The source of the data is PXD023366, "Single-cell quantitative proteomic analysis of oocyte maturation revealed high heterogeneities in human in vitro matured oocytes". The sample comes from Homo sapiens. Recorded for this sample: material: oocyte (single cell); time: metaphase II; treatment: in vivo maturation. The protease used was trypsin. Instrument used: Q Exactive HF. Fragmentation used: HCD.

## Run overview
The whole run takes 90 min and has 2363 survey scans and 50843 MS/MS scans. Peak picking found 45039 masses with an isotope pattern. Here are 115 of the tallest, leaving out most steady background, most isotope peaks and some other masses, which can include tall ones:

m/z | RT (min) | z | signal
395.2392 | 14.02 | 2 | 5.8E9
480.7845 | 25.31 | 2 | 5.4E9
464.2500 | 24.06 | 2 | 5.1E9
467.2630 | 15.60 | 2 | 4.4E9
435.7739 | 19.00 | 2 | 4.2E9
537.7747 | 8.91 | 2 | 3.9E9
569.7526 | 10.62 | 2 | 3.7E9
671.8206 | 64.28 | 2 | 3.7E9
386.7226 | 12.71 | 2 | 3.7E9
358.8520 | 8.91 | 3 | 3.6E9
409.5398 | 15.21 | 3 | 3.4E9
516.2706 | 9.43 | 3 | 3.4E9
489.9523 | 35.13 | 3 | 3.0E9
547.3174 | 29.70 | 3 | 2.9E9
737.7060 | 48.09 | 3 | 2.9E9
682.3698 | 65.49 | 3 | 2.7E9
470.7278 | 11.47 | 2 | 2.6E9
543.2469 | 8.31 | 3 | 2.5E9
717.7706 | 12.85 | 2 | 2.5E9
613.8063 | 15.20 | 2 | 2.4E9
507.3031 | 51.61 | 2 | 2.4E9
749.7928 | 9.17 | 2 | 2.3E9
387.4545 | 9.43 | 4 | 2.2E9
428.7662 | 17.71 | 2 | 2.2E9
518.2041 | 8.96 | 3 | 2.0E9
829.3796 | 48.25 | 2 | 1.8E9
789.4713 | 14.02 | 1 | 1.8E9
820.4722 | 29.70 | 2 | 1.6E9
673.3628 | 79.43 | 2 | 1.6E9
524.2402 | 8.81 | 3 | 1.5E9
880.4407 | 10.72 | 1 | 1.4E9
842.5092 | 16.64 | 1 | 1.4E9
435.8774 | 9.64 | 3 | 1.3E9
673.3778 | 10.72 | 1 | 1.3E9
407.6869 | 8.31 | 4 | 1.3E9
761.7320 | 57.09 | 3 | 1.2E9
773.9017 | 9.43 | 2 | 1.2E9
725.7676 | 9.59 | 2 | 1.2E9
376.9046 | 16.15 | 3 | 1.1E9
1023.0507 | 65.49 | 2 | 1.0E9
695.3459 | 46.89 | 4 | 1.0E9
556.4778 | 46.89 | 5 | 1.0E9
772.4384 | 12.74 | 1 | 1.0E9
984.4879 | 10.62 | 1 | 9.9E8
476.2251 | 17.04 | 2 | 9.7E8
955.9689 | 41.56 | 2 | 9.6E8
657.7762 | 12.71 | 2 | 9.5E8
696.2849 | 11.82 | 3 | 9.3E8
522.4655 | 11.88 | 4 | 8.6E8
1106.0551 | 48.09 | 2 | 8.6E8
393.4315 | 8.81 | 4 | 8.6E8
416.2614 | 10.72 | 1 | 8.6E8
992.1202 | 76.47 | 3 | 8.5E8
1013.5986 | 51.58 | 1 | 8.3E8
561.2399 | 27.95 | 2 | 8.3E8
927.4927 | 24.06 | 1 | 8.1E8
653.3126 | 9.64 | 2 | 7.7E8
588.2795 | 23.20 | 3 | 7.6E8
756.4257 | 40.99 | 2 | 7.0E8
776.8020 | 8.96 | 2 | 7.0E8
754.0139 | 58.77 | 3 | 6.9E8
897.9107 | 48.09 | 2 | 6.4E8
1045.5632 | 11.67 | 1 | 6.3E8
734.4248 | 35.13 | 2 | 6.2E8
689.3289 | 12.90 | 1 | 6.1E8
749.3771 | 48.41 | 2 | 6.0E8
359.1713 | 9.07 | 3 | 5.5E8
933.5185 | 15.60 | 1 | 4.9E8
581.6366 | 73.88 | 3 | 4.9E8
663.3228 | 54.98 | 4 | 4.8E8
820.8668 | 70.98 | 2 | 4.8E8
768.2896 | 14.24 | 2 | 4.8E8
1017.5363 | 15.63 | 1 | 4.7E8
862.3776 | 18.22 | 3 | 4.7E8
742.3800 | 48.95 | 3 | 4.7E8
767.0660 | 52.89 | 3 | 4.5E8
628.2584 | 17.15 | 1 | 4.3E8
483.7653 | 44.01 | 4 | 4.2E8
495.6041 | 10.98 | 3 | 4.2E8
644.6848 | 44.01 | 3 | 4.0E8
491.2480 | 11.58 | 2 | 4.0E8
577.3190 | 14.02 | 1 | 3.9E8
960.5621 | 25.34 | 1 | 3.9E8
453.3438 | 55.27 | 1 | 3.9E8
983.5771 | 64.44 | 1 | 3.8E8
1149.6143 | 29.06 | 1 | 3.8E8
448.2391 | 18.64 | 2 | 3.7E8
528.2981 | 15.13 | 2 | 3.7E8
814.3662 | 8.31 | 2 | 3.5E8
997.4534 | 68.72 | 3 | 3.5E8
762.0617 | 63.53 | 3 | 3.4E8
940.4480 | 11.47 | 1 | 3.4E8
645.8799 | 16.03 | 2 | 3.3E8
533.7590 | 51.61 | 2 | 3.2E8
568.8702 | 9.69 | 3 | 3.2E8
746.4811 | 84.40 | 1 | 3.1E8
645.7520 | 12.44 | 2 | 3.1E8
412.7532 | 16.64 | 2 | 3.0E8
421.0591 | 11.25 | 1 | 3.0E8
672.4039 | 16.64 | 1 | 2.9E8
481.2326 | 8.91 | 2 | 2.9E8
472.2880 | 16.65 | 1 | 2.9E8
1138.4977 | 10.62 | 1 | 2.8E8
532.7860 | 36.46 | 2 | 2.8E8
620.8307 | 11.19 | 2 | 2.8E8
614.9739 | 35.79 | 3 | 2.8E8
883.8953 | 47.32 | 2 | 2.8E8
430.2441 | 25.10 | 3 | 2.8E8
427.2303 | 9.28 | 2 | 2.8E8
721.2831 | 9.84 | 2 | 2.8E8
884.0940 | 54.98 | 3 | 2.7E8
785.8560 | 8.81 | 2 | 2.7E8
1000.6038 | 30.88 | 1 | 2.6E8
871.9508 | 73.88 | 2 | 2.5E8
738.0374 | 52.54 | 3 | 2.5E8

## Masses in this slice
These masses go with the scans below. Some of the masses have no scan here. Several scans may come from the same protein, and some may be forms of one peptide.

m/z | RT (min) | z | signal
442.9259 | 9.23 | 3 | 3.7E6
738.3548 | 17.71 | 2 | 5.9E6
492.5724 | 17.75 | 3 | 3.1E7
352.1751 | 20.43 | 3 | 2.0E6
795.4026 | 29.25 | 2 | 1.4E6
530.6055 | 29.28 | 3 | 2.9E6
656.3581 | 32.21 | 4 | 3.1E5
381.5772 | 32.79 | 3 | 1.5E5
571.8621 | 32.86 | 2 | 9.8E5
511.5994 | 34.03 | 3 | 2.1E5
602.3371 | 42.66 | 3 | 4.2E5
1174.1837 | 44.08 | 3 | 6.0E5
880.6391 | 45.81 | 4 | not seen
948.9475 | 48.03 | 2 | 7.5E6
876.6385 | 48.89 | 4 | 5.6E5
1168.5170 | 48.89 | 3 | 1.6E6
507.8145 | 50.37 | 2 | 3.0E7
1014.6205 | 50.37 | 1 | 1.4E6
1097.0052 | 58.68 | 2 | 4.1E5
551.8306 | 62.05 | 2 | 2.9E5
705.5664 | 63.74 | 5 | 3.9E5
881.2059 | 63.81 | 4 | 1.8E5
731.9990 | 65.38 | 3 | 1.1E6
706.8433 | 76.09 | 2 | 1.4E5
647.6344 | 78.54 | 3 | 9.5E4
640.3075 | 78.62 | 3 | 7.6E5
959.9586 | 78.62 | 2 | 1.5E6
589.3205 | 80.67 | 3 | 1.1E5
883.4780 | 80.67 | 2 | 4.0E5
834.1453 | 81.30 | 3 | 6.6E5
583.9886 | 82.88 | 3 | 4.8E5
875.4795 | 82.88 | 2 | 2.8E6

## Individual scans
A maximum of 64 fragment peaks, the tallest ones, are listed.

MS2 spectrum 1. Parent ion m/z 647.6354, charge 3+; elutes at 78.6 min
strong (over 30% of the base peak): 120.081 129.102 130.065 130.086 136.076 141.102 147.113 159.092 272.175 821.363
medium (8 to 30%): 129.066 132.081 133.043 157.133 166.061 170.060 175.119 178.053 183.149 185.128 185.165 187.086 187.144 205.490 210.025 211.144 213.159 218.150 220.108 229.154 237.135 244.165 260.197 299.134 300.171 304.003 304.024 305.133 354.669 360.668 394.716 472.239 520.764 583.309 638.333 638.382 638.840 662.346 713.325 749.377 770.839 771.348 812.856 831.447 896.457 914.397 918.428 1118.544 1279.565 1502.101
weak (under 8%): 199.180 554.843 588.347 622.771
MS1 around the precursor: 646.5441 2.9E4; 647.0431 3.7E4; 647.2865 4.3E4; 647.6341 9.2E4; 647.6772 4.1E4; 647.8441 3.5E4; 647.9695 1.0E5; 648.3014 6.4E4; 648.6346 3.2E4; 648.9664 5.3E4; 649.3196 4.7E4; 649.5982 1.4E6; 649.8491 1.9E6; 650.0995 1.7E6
Interpretation: unidentified

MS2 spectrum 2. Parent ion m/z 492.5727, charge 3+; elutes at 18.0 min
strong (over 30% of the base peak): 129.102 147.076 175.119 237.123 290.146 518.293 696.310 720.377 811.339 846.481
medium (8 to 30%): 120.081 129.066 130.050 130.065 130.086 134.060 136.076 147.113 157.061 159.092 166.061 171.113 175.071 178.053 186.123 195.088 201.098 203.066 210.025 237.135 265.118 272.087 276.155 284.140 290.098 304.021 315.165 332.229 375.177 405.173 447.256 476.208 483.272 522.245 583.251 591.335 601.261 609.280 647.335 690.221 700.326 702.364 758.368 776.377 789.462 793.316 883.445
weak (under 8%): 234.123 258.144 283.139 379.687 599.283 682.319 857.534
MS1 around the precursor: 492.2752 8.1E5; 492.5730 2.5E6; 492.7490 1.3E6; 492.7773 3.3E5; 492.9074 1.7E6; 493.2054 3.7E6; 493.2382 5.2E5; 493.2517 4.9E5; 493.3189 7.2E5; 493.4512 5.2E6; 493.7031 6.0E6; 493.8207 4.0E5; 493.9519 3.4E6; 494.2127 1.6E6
Interpretation: TPWSEVEEADGKK
Posterior probability: 99%
Ions assigned: 129.102 -> y1-18; 130.086 -> y1-17; 147.113 -> y1; 159.092 -> W immonium; 171.113 -> a2; 315.165 -> y6-18(2+); 332.229 -> y3; 379.687 -> y7-18(2+); 447.256 -> y4; 518.293 -> y5; 583.251 -> b5-18; 599.283 -> internal PWSEV; 601.261 -> b5; 647.335 -> y6; 682.319 -> b6-18; 700.326 -> b6; 758.368 -> y7-18; 776.377 -> y7

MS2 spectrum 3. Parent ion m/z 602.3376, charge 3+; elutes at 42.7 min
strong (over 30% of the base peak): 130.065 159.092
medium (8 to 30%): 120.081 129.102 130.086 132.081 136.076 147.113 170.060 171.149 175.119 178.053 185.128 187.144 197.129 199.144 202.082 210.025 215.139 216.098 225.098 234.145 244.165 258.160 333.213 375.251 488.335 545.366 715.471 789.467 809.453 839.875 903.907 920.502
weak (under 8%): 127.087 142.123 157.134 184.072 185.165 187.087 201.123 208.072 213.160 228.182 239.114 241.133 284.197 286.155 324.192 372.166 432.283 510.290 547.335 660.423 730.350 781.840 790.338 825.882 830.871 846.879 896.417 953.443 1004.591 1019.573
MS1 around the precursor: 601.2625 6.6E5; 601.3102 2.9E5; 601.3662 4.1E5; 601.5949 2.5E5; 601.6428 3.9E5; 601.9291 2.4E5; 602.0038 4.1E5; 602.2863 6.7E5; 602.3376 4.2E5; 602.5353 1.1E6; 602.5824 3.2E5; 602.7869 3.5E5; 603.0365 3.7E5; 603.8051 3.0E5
Interpretation: LTEASC[Carbamidomethyl]KDLAAVLVVSK at M+1
Posterior probability: 90%
Ions assigned: 129.102 -> y1-18; 130.086 -> y1-17; 147.113 -> y1; 187.144 -> a2; 197.129 -> b2-18; 215.139 -> b2; 234.145 -> y2; 333.213 -> y3; 432.283 -> y4; 545.366 -> y5; 715.471 -> y7

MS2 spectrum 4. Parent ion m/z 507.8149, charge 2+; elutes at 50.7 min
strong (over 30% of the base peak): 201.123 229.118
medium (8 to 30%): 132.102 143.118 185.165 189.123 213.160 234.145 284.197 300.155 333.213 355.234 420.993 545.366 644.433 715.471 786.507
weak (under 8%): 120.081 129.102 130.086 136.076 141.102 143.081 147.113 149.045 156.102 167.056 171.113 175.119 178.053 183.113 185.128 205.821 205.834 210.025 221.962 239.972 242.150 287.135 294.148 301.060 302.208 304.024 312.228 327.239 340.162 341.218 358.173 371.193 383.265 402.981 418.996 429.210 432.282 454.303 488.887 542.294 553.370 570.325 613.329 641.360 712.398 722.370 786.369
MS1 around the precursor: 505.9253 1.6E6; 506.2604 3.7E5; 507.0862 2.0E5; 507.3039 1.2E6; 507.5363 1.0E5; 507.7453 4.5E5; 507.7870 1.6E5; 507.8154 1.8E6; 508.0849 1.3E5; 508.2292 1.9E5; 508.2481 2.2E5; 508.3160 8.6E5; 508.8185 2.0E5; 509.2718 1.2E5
Interpretation: DLAAVLVVSK
Posterior probability: 99%
Ions assigned: 129.102 -> y1-18; 130.086 -> y1-17; 143.081 -> internal AA; 143.118 -> internal AV-28; 147.113 -> y1; 171.113 -> internal AV; 185.128 -> internal LA; 185.165 -> internal VL-28; 201.123 -> a2; 213.160 -> internal VL; 229.118 -> b2; 234.145 -> y2; 242.150 -> internal AAV; 284.197 -> internal AVL; 300.155 -> b3; 312.228 -> internal VLV; 333.213 -> y3; 355.234 -> internal LAAV; 371.193 -> b4; 383.265 -> internal AVLV; 432.282 -> y4; 545.366 -> y5; 644.433 -> y6; 715.471 -> y7; 786.507 -> y8

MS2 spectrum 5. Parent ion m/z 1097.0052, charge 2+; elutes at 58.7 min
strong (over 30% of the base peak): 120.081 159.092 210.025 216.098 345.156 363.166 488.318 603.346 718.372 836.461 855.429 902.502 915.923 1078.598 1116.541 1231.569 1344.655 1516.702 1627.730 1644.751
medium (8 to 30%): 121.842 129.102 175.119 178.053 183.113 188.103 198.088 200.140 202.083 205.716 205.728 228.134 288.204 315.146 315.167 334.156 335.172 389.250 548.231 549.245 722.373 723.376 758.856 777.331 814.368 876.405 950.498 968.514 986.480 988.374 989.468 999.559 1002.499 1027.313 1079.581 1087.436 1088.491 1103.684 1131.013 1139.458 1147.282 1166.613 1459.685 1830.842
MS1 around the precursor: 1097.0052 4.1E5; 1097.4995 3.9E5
Interpretation: NTFWQGDIDNFHDDVTLR
Posterior probability: 99%
Ions assigned: 120.081 -> F immonium; 159.092 -> W immonium; 175.119 -> y1; 188.103 -> a2; 198.088 -> b2-18; 216.098 -> b2; 288.204 -> y2; 315.146 -> internal WQ; 334.156 -> internal FW; 335.172 -> a3; 345.156 -> b3-18; 363.166 -> b3; 389.250 -> y3; 488.318 -> y4; 549.245 -> b4; 603.346 -> y5; 718.372 -> y6; 758.856 -> y13(2+); 814.368 -> y14-17(2+); 855.429 -> y7; 915.923 -> y15(2+); 1002.499 -> y8; 1088.491 -> parent-17(2+); 1116.541 -> y9; 1231.569 -> y10; 1344.655 -> y11; 1459.685 -> y12; 1516.702 -> y13; 1627.730 -> y14-17; 1644.751 -> y14; 1830.842 -> y15

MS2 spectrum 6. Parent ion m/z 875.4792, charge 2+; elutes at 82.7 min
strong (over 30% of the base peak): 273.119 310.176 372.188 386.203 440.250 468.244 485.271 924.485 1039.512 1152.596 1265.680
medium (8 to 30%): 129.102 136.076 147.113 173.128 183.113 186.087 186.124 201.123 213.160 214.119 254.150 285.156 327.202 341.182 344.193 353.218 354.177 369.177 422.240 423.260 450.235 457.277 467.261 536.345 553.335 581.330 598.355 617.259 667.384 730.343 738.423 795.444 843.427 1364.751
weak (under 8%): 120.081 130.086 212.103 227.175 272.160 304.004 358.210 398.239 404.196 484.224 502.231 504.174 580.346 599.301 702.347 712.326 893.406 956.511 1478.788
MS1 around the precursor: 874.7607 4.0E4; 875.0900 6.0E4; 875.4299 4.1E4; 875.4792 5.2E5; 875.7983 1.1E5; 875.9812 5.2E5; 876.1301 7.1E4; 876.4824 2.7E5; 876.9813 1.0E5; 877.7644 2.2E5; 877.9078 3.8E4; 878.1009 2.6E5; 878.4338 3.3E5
Interpretation: LSANVLLDEGAMLLYK
Posterior probability: 99%
Ions assigned: 129.102 -> y1-18; 130.086 -> y1-17; 136.076 -> Y immonium; 147.113 -> y1; 173.128 -> a2; 183.113 -> b2-18; 186.087 -> internal AN; 186.124 -> internal NV-28; 201.123 -> b2; 213.160 -> internal VL; 214.119 -> internal NV; 227.175 -> internal LL; 254.150 -> b3-18; 272.160 -> b3; 273.119 -> internal SAN; 285.156 -> internal ANV; 310.176 -> y2; 327.202 -> internal NVL; 358.210 -> a4; 369.177 -> b4-17; 372.188 -> internal SANV; 386.203 -> b4; 398.239 -> internal ANVL; 423.260 -> y3; 457.277 -> a5; 467.261 -> b5-18; 468.244 -> b5-17; 485.271 -> b5; 536.345 -> y4; 580.346 -> b6-18; 581.330 -> b6-17; 598.355 -> b6; 667.384 -> y5; 738.423 -> y6; 795.444 -> y7; 924.485 -> y8; 1039.512 -> y9; 1152.596 -> y10; 1265.680 -> y11; 1364.751 -> y12; 1478.788 -> y13

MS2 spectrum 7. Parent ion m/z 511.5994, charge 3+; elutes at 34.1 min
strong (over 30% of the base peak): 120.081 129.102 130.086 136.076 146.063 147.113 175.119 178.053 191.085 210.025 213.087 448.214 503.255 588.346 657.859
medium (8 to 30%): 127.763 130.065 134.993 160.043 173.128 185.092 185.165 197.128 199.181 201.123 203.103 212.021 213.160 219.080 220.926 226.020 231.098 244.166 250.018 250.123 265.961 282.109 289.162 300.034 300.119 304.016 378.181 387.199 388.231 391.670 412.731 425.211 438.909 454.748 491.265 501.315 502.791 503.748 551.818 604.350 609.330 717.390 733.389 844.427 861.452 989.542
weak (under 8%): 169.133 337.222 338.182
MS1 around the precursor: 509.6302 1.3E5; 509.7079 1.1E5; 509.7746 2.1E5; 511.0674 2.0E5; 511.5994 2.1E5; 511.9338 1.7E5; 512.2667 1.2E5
Interpretation: MSPDIKQELLQCK
Posterior probability: 99%
Ions assigned: 129.102 -> y1-18; 130.086 -> y1-17; 147.113 -> y1; 191.085 -> a2; 219.080 -> b2; 250.123 -> y2; 282.109 -> internal SPD-18; 300.119 -> internal SPD; 378.181 -> y3; 438.909 -> y11(3+); 491.265 -> y4; 551.818 -> y9(2+); 604.350 -> y5; 609.330 -> y10(2+); 657.859 -> y11(2+); 733.389 -> y6; 844.427 -> y7-17; 861.452 -> y7; 989.542 -> y8

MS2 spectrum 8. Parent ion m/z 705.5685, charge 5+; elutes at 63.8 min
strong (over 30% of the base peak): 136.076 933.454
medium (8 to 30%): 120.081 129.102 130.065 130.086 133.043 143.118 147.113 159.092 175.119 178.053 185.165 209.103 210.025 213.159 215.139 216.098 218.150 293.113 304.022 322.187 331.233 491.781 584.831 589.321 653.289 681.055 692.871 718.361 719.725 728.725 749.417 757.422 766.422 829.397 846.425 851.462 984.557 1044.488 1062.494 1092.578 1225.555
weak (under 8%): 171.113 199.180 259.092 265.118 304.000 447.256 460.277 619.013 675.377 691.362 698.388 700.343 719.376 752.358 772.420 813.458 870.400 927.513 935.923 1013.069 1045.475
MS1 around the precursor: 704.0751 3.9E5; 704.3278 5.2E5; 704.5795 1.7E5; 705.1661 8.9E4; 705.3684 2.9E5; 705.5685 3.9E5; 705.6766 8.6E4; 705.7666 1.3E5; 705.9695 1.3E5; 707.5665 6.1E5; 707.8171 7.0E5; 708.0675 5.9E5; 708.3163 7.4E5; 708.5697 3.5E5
Interpretation: AHLHANKPLSVTDLKEVLGC[Carbamidomethyl]LYESQEEELAK at M+2
Posterior probability: 99%
Ions assigned: 129.102 -> y1-18; 130.086 -> y1-17; 133.043 -> C(cam) immonium; 136.076 -> Y immonium; 143.118 -> internal LG-28; 147.113 -> y1; 171.113 -> internal LG; 185.165 -> internal VL-28; 209.103 -> b2; 213.159 -> internal VL; 216.098 -> internal SQ; 218.150 -> y2; 259.092 -> internal EE; 265.118 -> internal YE-28; 293.113 -> internal YE; 322.187 -> b3; 331.233 -> y3; 460.277 -> y4; 491.781 -> b9(2+); 584.831 -> b11(2+); 589.321 -> y5; 675.377 -> b19(3+); 692.871 -> b13(2+); 700.343 -> y6-18; 718.361 -> y6; 728.725 -> b20(3+); 749.417 -> b14(2+); 766.422 -> b21(3+); 772.420 -> b7; 813.458 -> b15(2+); 829.397 -> y7-17; 846.425 -> y7; 851.462 -> b8-18; 927.513 -> b17(2+); 933.454 -> y8; 1044.488 -> y9-18; 1045.475 -> y9-17; 1062.494 -> y9; 1092.578 -> b20(2+); 1225.555 -> y10

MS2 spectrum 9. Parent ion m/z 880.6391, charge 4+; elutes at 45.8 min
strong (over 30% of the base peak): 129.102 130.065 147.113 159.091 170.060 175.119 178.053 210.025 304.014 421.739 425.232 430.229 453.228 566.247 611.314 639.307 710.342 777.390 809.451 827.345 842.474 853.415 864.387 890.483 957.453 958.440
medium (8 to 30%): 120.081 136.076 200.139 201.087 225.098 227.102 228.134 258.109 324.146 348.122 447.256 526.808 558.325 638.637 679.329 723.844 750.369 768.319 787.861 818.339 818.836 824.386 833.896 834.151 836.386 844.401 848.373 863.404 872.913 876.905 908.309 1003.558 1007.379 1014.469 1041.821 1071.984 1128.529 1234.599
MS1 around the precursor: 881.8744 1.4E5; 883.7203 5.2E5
Interpretation: AEM[Oxidation]MEDGQVQEIDNPELGDAEEDSELAKPGEK
Posterior probability: 80%
Could also be: AEMM[Oxidation]EDGQVQEIDNPELGDAEEDSELAKPGEK (5%)
Ions assigned, assuming the first: 129.102 -> y1-18; 147.113 -> y1; 201.087 -> b2; 348.122 -> b3; 430.229 -> y4; 558.325 -> y5; 638.637 -> y18(3+); 787.861 -> y15(2+); 844.401 -> y16(2+); 908.309 -> b8; 957.453 -> y18(2+); 1007.379 -> b9; 1014.469 -> y19(2+); 1071.984 -> y20(2+); 1128.529 -> y21(2+)

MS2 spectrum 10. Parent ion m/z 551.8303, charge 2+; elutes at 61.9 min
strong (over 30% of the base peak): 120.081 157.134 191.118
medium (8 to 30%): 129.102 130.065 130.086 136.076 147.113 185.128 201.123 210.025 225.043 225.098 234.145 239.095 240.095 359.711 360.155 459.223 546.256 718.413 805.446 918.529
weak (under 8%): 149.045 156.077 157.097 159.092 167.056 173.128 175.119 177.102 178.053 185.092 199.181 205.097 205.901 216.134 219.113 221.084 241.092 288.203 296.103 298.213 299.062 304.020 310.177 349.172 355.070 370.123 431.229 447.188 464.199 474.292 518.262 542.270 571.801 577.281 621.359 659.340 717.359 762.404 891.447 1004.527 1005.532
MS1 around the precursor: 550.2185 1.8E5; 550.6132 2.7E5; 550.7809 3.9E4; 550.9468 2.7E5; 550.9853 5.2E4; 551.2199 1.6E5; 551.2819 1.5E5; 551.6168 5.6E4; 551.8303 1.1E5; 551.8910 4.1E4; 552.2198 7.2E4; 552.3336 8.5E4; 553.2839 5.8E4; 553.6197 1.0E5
Interpretation: ALISPFDVIK
Posterior probability: 99%
Ions assigned: 120.081 -> F immonium; 129.102 -> y1-18; 130.086 -> y1-17; 147.113 -> y1; 157.097 -> internal SP-28; 157.134 -> a2; 173.128 -> internal IS-28; 185.092 -> internal SP; 185.128 -> b2; 201.123 -> internal IS; 298.213 -> b3; 359.711 -> y6(2+); 360.155 -> internal PFD; 447.188 -> internal SPFD; 459.223 -> internal PFDV; 474.292 -> y4; 621.359 -> y5; 718.413 -> y6; 805.446 -> y7; 918.529 -> y8

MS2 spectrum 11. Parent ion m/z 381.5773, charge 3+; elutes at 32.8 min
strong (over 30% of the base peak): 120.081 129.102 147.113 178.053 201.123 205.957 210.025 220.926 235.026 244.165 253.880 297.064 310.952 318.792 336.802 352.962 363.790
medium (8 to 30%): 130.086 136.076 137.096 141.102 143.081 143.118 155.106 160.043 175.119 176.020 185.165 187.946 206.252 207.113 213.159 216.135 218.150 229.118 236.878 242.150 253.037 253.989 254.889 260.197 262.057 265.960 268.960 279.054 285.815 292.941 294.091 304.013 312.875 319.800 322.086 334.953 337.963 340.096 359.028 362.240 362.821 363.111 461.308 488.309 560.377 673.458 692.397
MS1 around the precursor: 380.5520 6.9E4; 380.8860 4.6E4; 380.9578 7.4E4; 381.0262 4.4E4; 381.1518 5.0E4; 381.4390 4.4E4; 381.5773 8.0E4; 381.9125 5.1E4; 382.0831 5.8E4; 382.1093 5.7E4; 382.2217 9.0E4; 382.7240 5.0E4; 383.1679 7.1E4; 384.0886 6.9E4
Against scan 4, the neutral mass is about 128.09 Da heavier. Recurring here: that scan's b2 and y1. Shifted by that mass: that scan's y2 to 362.240 (y3 here), y3 to 461.308 (y4 here), y4 to 560.377 (y5 here), y5 to 673.458 (y6 here).
Interpretation: DLAAVLVVSKK
Posterior probability: 99%
Ions assigned: 129.102 -> y1-18; 130.086 -> y1-17; 147.113 -> y1; 201.123 -> a2; 229.118 -> b2; 362.240 -> y3; 461.308 -> y4; 560.377 -> y5; 673.458 -> y6

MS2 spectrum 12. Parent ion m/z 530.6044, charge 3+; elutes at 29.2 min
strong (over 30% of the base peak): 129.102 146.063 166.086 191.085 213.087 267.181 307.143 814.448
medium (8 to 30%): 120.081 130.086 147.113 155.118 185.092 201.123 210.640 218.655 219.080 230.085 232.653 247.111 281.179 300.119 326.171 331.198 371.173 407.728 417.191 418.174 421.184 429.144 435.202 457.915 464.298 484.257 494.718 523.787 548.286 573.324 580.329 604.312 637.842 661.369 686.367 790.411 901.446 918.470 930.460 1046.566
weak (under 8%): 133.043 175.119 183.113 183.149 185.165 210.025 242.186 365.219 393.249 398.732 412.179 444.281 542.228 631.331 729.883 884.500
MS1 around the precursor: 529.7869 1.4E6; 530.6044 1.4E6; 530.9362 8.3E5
Relative to scan 7, this peptide measures about 57.02 Da heavier. Shared peaks include scan 7's b2 and y1. Shifted by that mass: scan 7's y2 to 307.143, y3 to 435.202, y4 to 548.286, y5 to 661.369, y6 to 790.411.
Interpretation: MSPDIKQELLQC[Carbamidomethyl]K
Posterior probability: 99%
Ions assigned: 129.102 -> y1-18; 130.086 -> y1-17; 133.043 -> C(cam) immonium; 147.113 -> y1; 191.085 -> a2; 219.080 -> b2; 300.119 -> internal SPD; 307.143 -> y2; 326.171 -> internal PDI; 417.191 -> y3-18; 418.174 -> y3-17; 435.202 -> y3; 457.915 -> y11(3+); 523.787 -> y8(2+); 548.286 -> y4; 580.329 -> y9(2+); 637.842 -> y10(2+); 661.369 -> y5; 686.367 -> y11(2+); 729.883 -> y12(2+); 790.411 -> y6; 901.446 -> y7-17; 918.470 -> y7; 1046.566 -> y8
Likely also present: VM[Oxidation]PIC[Carbamidomethyl]LPSK [z=2] - 247.111 -> b2; 331.198 -> y3; 444.281 -> y4; 604.312 -> y5; 814.448 -> y7

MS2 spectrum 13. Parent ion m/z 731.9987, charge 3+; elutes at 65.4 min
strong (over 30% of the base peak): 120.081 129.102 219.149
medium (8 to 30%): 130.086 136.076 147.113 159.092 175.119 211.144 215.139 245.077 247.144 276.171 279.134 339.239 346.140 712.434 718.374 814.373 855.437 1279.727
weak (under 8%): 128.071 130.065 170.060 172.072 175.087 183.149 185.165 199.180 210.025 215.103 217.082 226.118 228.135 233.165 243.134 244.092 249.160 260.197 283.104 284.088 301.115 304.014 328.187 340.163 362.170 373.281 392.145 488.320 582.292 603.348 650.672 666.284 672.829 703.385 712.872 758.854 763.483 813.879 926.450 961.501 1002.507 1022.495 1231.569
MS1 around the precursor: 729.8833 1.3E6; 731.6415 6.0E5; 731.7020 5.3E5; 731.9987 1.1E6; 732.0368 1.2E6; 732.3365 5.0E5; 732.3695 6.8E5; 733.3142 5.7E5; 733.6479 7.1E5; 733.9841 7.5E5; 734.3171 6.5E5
Relative to scan 5, this peptide measures about 0.98 Da heavier. The peaks in common include that scan's y1, y4, y5, y6, y7, y8, y10 and y13(2+). Shifted by that mass: scan 5's b2 to 217.082.
Interpretation: N[Deamidated]TFWQGDIDNFHDDVTLR
Posterior probability: 95%
Ions assigned: 120.081 -> F immonium; 159.092 -> W immonium; 175.119 -> y1; 217.082 -> b2; 301.115 -> internal QGD; 346.140 -> b3-18; 488.320 -> y4; 603.348 -> y5; 672.829 -> y11(2+); 718.374 -> y6; 758.854 -> y13(2+); 813.879 -> y14-18(2+); 814.373 -> y14-17(2+); 855.437 -> y7; 1002.507 -> y8; 1231.569 -> y10

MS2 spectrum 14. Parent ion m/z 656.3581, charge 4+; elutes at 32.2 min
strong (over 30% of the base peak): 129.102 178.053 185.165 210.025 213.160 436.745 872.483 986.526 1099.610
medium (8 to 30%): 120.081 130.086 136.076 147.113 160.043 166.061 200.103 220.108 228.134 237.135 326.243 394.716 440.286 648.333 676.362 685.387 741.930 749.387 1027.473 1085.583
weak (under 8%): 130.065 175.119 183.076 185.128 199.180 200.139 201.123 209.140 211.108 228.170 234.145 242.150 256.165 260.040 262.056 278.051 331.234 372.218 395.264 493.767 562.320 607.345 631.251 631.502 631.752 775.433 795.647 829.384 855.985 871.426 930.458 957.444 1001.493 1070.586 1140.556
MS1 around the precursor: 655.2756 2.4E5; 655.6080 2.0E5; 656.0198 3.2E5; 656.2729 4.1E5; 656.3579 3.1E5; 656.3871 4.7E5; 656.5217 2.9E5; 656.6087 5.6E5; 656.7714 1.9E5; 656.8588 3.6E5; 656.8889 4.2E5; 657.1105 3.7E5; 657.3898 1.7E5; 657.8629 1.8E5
Interpretation: VKETQYYDILGVKPSASPEEIKK
Posterior probability: 90%
Ions assigned: 129.102 -> y1-18; 130.086 -> y1-17; 136.076 -> Y immonium; 147.113 -> y1; 228.170 -> b2; 372.218 -> y6(2+); 607.345 -> y11(2+); 685.387 -> y13(2+); 741.930 -> y14(2+); 749.387 -> b6; 855.985 -> y16(2+); 1027.473 -> b8; 1085.583 -> y10; 1140.556 -> b9
Likely also present: VILNPVNTNLSK [z=2] - 213.160 -> b2; 234.145 -> y2; 326.243 -> b3; 440.286 -> b4; 562.320 -> y5; 676.362 -> y6; 775.433 -> y7; 872.483 -> y8; 986.526 -> y9; 1099.610 -> y10

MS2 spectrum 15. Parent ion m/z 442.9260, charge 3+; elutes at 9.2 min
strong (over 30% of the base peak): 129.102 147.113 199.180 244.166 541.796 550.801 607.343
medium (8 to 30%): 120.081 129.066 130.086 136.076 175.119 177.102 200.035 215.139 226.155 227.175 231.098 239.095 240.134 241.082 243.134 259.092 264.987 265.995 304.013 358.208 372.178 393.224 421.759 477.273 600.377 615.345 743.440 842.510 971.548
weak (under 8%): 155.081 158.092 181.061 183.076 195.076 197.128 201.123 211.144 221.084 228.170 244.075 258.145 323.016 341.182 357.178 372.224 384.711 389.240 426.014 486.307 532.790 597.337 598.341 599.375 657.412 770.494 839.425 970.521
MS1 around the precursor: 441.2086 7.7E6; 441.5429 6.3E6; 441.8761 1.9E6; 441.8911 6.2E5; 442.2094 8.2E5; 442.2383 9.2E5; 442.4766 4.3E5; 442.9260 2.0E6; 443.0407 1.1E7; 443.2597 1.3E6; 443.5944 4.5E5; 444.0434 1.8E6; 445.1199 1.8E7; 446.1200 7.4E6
Interpretation: LLEEVKEKNPK
Posterior probability: 99%
Ions assigned: 129.102 -> y1-18; 130.086 -> y1-17; 147.113 -> y1; 199.180 -> a2; 215.139 -> internal LE-28; 226.155 -> y2-18; 227.175 -> b2; 228.170 -> internal VK; 231.098 -> internal EE-28; 240.134 -> internal KE-18; 241.082 -> internal EE-18; 243.134 -> internal LE; 244.166 -> y2; 258.145 -> internal KE; 259.092 -> internal EE; 341.182 -> y3-17; 358.208 -> y3; 372.178 -> internal LEE; 372.224 -> y6(2+); 421.759 -> y7(2+); 477.273 -> y8-18(2+); 486.307 -> y4; 541.796 -> y9-18(2+); 550.801 -> y9(2+); 597.337 -> y5-18; 598.341 -> y10-18(2+); 607.343 -> y10(2+); 615.345 -> y5; 743.440 -> y6; 842.510 -> y7; 971.548 -> y8

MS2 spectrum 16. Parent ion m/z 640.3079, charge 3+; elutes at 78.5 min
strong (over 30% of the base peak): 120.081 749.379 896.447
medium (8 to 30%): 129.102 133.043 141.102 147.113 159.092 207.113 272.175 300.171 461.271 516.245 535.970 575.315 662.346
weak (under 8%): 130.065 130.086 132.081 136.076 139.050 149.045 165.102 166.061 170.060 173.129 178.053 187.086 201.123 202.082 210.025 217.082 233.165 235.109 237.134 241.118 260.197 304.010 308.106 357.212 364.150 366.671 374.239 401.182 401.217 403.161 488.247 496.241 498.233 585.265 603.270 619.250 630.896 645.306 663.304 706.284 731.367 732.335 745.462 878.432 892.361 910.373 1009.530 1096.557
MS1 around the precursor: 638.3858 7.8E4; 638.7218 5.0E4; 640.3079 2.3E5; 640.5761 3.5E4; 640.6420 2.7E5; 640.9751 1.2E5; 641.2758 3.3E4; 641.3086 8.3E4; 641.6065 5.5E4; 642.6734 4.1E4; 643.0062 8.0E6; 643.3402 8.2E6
Interpretation: LWTDFC[Carbamidomethyl]SLFSSNSNLK
Posterior probability: 99%
Ions assigned: 120.081 -> F immonium; 129.102 -> y1-18; 130.086 -> y1-17; 133.043 -> C(cam) immonium; 147.113 -> y1; 159.092 -> W immonium; 173.129 -> internal SL-28; 201.123 -> internal SL; 202.082 -> internal SN; 207.113 -> internal FS-28; 217.082 -> internal TD; 235.109 -> internal FS; 260.197 -> y2; 272.175 -> a2; 300.171 -> b2; 308.106 -> internal FC[Carbamidomethyl]; 357.212 -> y3-17; 364.150 -> internal TDF; 374.239 -> y3; 401.217 -> b3; 403.161 -> internal WTD; 461.271 -> y4; 488.247 -> a4; 498.233 -> b4-18; 516.245 -> b4; 575.315 -> y5; 645.306 -> b5-18; 662.346 -> y6; 731.367 -> y7-18; 749.379 -> y7; 878.432 -> y8-18; 892.361 -> b7-18; 896.447 -> y8; 910.373 -> b7; 1009.530 -> y9; 1096.557 -> y10

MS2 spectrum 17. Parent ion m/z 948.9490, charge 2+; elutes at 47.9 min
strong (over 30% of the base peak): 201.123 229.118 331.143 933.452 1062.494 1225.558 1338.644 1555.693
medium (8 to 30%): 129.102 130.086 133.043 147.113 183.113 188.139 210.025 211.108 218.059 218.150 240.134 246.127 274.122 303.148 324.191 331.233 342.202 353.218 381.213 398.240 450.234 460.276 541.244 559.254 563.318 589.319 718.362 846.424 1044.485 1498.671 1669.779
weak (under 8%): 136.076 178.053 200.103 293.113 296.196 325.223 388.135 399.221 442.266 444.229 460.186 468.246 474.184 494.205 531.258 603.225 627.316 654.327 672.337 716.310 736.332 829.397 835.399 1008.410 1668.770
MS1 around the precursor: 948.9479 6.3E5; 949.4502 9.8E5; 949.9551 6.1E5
Interpretation: EVLGC[Carbamidomethyl]LYESQEEELAK
Posterior probability: 99%
Ions assigned: 129.102 -> y1-18; 130.086 -> y1-17; 133.043 -> C(cam) immonium; 136.076 -> Y immonium; 147.113 -> y1; 201.123 -> a2; 211.108 -> b2-18; 218.059 -> internal GC[Carbamidomethyl]; 218.150 -> y2; 229.118 -> b2; 246.127 -> internal C[Carbamidomethyl]L-28; 274.122 -> internal C[Carbamidomethyl]L; 293.113 -> internal YE; 324.191 -> b3-18; 331.143 -> internal LGC[Carbamidomethyl]; 331.233 -> y3; 342.202 -> b3; 381.213 -> b4-18; 388.135 -> internal EEE; 399.221 -> b4; 442.266 -> y4-18; 444.229 -> internal LGC[Carbamidomethyl]L; 460.276 -> y4; 474.184 -> internal ESQE; 494.205 -> internal GC[Carbamidomethyl]LY; 531.258 -> a5; 541.244 -> b5-18; 559.254 -> b5; 589.319 -> y5; 654.327 -> b6-18; 672.337 -> b6; 718.362 -> y6; 829.397 -> y7-17; 835.399 -> b7; 846.424 -> y7; 933.452 -> y8; 1044.485 -> y9-18; 1062.494 -> y9; 1225.558 -> y10; 1338.644 -> y11; 1498.671 -> y12; 1555.693 -> y13; 1668.770 -> y14; 1669.779 -> y14 iso1

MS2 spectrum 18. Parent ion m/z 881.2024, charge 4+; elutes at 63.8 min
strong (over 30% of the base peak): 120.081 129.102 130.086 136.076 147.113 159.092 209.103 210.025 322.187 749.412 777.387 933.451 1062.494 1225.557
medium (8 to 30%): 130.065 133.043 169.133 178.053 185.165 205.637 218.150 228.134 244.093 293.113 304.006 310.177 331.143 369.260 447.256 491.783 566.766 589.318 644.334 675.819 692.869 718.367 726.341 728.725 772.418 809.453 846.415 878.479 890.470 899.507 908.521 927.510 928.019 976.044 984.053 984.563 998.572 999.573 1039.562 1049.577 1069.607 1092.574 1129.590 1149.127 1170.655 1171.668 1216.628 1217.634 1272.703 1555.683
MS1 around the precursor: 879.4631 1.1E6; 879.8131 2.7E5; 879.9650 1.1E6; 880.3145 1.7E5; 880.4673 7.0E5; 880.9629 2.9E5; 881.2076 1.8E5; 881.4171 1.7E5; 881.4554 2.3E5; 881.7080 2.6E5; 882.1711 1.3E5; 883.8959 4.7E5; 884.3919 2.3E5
Against scan 17, the neutral mass is about 1624.90 Da heavier. Shared peaks include scan 17's y2, y5, y6, y7, y8, y9, y10 and y13.
Interpretation: AHLHANKPLSVTDLKEVLGC[Carbamidomethyl]LYESQEEELAK
Posterior probability: 99%
Ions assigned: 129.102 -> y1-18; 130.086 -> y1-17; 133.043 -> C(cam) immonium; 136.076 -> Y immonium; 147.113 -> y1; 209.103 -> b2; 218.150 -> y2; 293.113 -> internal YE; 322.187 -> b3; 331.143 -> internal LGC[Carbamidomethyl]; 491.783 -> b9(2+); 589.318 -> y5; 692.869 -> b13(2+); 718.367 -> y6; 728.725 -> b20(3+); 749.412 -> b14(2+); 772.418 -> b7; 846.415 -> y7; 927.510 -> b17(2+); 928.019 -> b17(2+) iso1; 933.451 -> y8; 984.053 -> b18(2+); 984.563 -> b18(2+) iso1; 1062.494 -> y9; 1092.574 -> b20(2+); 1149.127 -> b21(2+); 1225.557 -> y10; 1555.683 -> y13

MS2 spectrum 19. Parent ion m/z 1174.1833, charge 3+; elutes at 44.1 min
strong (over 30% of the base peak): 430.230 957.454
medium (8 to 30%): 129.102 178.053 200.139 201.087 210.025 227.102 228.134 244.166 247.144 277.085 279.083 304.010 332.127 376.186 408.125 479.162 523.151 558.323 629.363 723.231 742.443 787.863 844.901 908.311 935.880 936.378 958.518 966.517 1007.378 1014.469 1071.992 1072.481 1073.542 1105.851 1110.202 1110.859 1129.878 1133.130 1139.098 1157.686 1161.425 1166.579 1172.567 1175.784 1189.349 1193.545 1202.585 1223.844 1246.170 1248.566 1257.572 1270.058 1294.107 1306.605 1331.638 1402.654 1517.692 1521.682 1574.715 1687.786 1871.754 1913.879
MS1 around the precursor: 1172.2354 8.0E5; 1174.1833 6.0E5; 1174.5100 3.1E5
Interpretation: AEMM[Oxidation]EDGQVQEIDN[Deamidated]PELGDAEEDSELAKPGEK
Posterior probability: 45%
Could also be: AEMM[Oxidation]EDGQVQEIDNPELGDAEEDSELAKPGEK at M+1 (40%); something unlisted (15%)
Ions assigned, assuming the first: 129.102 -> y1-18; 200.139 -> internal AK; 201.087 -> b2; 227.102 -> internal PE; 228.134 -> internal QV; 277.085 -> internal M[Oxidation]E; 279.083 -> internal MM[Oxidation]; 332.127 -> b3; 408.125 -> internal EMM[Oxidation]; 430.230 -> y4; 479.162 -> b4; 523.151 -> internal MM[Oxidation]ED; 558.323 -> y5; 629.363 -> y6; 723.231 -> b6; 742.443 -> y7; 787.863 -> y15(2+); 908.311 -> b8; 957.454 -> y18(2+); 958.518 -> y9; 1007.378 -> b9; 1072.481 -> y20(2+); 1073.542 -> y10; 1193.545 -> y22(2+); 1202.585 -> y11; 1248.566 -> y23-18(2+); 1257.572 -> y23(2+); 1331.638 -> y12; 1402.654 -> y13; 1517.692 -> y14; 1521.682 -> y28(2+); 1574.715 -> y15; 1687.786 -> y16; 1913.879 -> y18

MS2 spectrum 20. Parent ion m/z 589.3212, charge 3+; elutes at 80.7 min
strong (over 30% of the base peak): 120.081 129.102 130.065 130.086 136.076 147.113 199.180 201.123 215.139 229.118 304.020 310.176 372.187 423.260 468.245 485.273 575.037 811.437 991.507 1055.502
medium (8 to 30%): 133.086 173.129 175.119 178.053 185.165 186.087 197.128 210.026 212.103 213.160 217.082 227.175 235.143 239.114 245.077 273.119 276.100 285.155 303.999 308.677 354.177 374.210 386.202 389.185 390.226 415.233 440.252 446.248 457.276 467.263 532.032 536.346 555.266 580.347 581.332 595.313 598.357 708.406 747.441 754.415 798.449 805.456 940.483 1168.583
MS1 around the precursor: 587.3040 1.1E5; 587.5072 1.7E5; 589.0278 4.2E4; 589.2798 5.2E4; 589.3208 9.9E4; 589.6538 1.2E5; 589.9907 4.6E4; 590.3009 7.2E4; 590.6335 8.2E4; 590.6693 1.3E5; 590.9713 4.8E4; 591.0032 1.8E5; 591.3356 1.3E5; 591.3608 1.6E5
Against scan 6, the neutral mass is about 16.00 Da heavier. The peaks in common include scan 6's b2, b4, b5, b6, y1, y2, y3 and y4. Shifted by that mass: that scan's y6 to 754.415, y7 to 811.437, y8 to 940.483, y9 to 1055.502, y10 to 1168.583.
Interpretation: LSANVLLDEGAM[Oxidation]LLYK
Posterior probability: 99%
Ions assigned: 129.102 -> y1-18; 130.086 -> y1-17; 136.076 -> Y immonium; 147.113 -> y1; 173.129 -> a2; 201.123 -> b2; 273.119 -> internal SAN; 276.100 -> internal GAM[Oxidation]; 285.155 -> internal ANV; 310.176 -> y2; 372.187 -> internal SANV; 374.210 -> internal M[Oxidation]LL; 386.202 -> b4; 389.185 -> internal GAM[Oxidation]L; 423.260 -> y3; 457.276 -> a5; 467.263 -> b5-18; 468.245 -> b5-17; 485.273 -> b5; 536.346 -> y4; 580.347 -> b6-18; 581.332 -> b6-17; 598.357 -> b6; 747.441 -> y7-64; 754.415 -> y6; 811.437 -> y7; 940.483 -> y8; 991.507 -> y9-64; 1055.502 -> y9; 1168.583 -> y10

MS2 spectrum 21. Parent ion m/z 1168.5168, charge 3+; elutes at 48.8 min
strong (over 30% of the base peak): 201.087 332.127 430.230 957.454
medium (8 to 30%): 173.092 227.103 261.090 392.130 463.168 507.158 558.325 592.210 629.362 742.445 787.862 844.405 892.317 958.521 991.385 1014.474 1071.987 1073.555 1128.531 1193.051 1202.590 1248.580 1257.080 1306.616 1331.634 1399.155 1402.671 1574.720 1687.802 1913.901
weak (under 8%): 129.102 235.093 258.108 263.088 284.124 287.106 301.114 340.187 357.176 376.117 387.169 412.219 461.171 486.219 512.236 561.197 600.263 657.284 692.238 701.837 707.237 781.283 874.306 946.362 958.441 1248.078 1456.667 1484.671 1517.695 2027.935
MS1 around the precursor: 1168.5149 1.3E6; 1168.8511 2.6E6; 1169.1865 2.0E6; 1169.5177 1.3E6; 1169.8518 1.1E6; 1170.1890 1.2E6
Interpretation: AEMMEDGQVQEIDNPELGDAEEDSELAKPGEK
Posterior probability: 99%
Ions assigned: 129.102 -> y1-18; 173.092 -> a2; 201.087 -> b2; 227.103 -> internal PE; 235.093 -> internal MM-28; 258.108 -> internal QE; 261.090 -> internal EM; 263.088 -> internal MM; 284.124 -> internal PGE; 301.114 -> internal DGQ; 332.127 -> b3; 340.187 -> internal PEL; 357.176 -> internal VQE; 376.117 -> internal MED; 392.130 -> internal EMM; 412.219 -> y4-18; 430.230 -> y4; 463.168 -> b4; 486.219 -> internal QEID; 507.158 -> internal MMED; 512.236 -> internal PELGD; 558.325 -> y5; 592.210 -> b5; 629.362 -> y6; 701.837 -> y13(2+); 707.237 -> b6; 742.445 -> y7; 787.862 -> y15(2+); 844.405 -> y16(2+); 874.306 -> b8-18; 892.317 -> b8; 957.454 -> y18(2+); 958.521 -> y9; 991.385 -> b9; 1014.474 -> y19(2+); 1071.987 -> y20(2+); 1073.555 -> y10; 1128.531 -> y21(2+); 1193.051 -> y22(2+); 1202.590 -> y11; 1248.078 -> y23-18(2+); 1257.080 -> y23(2+); 1306.616 -> y24(2+); 1331.634 -> y12; 1399.155 -> y26(2+); 1402.671 -> y13; 1456.667 -> y27(2+); 1517.695 -> y14; 1574.720 -> y15; 1687.802 -> y16; 1913.901 -> y18; 2027.935 -> y19

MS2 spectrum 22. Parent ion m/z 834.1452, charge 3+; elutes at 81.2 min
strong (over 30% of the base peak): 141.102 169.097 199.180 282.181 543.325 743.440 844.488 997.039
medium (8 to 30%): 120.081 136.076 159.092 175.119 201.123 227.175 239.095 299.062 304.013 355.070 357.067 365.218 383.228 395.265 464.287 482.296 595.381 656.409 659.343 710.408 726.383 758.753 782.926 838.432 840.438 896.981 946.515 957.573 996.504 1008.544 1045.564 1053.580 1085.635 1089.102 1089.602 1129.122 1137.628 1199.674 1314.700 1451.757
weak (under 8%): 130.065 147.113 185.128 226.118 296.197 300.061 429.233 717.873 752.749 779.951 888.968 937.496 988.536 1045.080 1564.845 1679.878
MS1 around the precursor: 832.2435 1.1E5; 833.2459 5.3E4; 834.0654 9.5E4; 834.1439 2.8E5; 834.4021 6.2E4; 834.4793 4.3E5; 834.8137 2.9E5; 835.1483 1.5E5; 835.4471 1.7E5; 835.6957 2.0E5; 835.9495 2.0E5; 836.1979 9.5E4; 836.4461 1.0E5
Interpretation: LLPALTVLDIHDNQLTSLPSAIR
Posterior probability: 99%
Ions assigned: 141.102 -> internal PA-28; 169.097 -> internal PA; 175.119 -> y1; 185.128 -> internal AL; 199.180 -> a2; 201.123 -> internal TV; 227.175 -> b2; 282.181 -> internal LPA; 383.228 -> internal PALT; 395.265 -> b4; 429.233 -> internal TVLD; 482.296 -> internal PALTV; 543.325 -> y5; 595.381 -> internal PALTVL; 656.409 -> y6; 717.873 -> y13-17(2+); 726.383 -> y13(2+); 743.440 -> y7; 758.753 -> y21(3+); 782.926 -> y14(2+); 840.438 -> y15(2+); 844.488 -> y8; 896.981 -> y16(2+); 946.515 -> y17(2+); 957.573 -> y9; 997.039 -> y18(2+); 1053.580 -> y19(2+); 1085.635 -> y10; 1089.102 -> y20(2+); 1089.602 -> y20(2+) iso1; 1129.122 -> y21-17(2+); 1137.628 -> y21(2+); 1199.674 -> y11; 1314.700 -> y12; 1451.757 -> y13; 1564.845 -> y14; 1679.878 -> y15

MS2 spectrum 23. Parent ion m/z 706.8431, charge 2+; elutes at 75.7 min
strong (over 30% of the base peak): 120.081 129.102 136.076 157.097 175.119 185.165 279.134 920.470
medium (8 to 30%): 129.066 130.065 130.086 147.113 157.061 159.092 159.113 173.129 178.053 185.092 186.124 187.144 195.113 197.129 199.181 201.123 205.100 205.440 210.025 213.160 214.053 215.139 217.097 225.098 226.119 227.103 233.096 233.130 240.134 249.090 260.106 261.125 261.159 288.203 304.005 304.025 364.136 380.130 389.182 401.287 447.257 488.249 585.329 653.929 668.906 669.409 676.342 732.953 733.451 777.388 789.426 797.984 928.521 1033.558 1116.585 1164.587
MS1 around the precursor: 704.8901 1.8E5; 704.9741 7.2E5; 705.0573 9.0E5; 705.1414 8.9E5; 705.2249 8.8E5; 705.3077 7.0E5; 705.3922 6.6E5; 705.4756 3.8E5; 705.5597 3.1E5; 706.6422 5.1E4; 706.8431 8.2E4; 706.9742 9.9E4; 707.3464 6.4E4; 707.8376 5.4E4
Interpretation: TM[Oxidation]MLMLC[Carbamidomethyl]DLLR
Posterior probability: 85%
Could also be: TMM[Oxidation]LMLC[Carbamidomethyl]DLLR (10%)
Ions assigned, assuming the first: 175.119 -> y1; 185.092 -> b2-64; 249.090 -> b2; 288.203 -> y2; 380.130 -> b3; 401.287 -> y3; 676.342 -> y5; 789.426 -> y6; 920.470 -> y7; 1033.558 -> y8; 1164.587 -> y9

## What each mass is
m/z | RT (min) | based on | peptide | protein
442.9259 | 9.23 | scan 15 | LLEEVKEKNPK | NLRP7
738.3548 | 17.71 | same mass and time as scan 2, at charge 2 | TPWSEVEEADGKK | NLRP7
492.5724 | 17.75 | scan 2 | TPWSEVEEADGKK | NLRP7
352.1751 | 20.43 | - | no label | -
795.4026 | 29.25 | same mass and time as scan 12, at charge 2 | MSPDIKQELLQC[Carbamidomethyl]K | NLRP7
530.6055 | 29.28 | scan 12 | MSPDIKQELLQC[Carbamidomethyl]K | NLRP7
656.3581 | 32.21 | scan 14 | VKETQYYDILGVKPSASPEEIKK | DNAJA4
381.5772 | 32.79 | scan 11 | DLAAVLVVSKK | NLRP7
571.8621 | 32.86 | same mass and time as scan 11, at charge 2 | DLAAVLVVSKK | NLRP7
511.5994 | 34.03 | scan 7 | MSPDIKQELLQCK | NLRP7
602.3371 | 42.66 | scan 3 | LTEASC[Carbamidomethyl]KDLAAVLVVSK at M+1 | NLRP7
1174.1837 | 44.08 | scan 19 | AEMM[Oxidation]EDGQVQEIDN[Deamidated]PELGDAEEDSELAKPGEK (uncertain) | NLRP7
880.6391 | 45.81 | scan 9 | AEM[Oxidation]MEDGQVQEIDNPELGDAEEDSELAKPGEK (site uncertain) | NLRP7
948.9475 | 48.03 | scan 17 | EVLGC[Carbamidomethyl]LYESQEEELAK | NLRP7
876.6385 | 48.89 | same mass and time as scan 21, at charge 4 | AEMMEDGQVQEIDNPELGDAEEDSELAKPGEK | NLRP7
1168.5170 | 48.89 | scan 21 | AEMMEDGQVQEIDNPELGDAEEDSELAKPGEK | NLRP7
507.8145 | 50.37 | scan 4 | DLAAVLVVSK | NLRP7
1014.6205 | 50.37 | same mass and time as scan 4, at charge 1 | DLAAVLVVSK | NLRP7
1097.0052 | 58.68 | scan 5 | NTFWQGDIDNFHDDVTLR | NLRP7
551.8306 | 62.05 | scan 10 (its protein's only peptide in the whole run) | ALISPFDVIK | SLC25A19 (rests on one peptide)
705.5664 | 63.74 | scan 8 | AHLHANKPLSVTDLKEVLGC[Carbamidomethyl]LYESQEEELAK at M+2 | NLRP7
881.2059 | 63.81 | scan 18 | AHLHANKPLSVTDLKEVLGC[Carbamidomethyl]LYESQEEELAK | NLRP7
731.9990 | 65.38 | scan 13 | N[Deamidated]TFWQGDIDNFHDDVTLR | NLRP7
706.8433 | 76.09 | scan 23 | TM[Oxidation]MLMLC[Carbamidomethyl]DLLR (site uncertain) | NLRP7
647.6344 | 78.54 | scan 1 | no label | -
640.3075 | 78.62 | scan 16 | LWTDFC[Carbamidomethyl]SLFSSNSNLK | NLRP7
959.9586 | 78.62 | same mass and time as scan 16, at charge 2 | LWTDFC[Carbamidomethyl]SLFSSNSNLK | NLRP7
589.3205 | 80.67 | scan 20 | LSANVLLDEGAM[Oxidation]LLYK | NLRP7
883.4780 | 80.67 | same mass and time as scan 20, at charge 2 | LSANVLLDEGAM[Oxidation]LLYK | NLRP7
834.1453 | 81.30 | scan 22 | LLPALTVLDIHDNQLTSLPSAIR | LRRC40
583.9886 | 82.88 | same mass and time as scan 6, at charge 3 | LSANVLLDEGAMLLYK | NLRP7
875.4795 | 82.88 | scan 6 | LSANVLLDEGAMLLYK | NLRP7

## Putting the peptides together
- Scans 2, 3, 4, 5, 6, 7, 8, 9, 11, 12, 13, 15, 16, 17, 18, 19, 20, 21 and 23: 13 peptides of NACHT, LRR and PYD domains-containing protein 7 (NLRP7, Q8WX94). These scans cover residues 41-53, 89-120, 136-153, 542-585, 663-678, 747-757, 796-811, 830-847 and 950-960 of its 980 residues.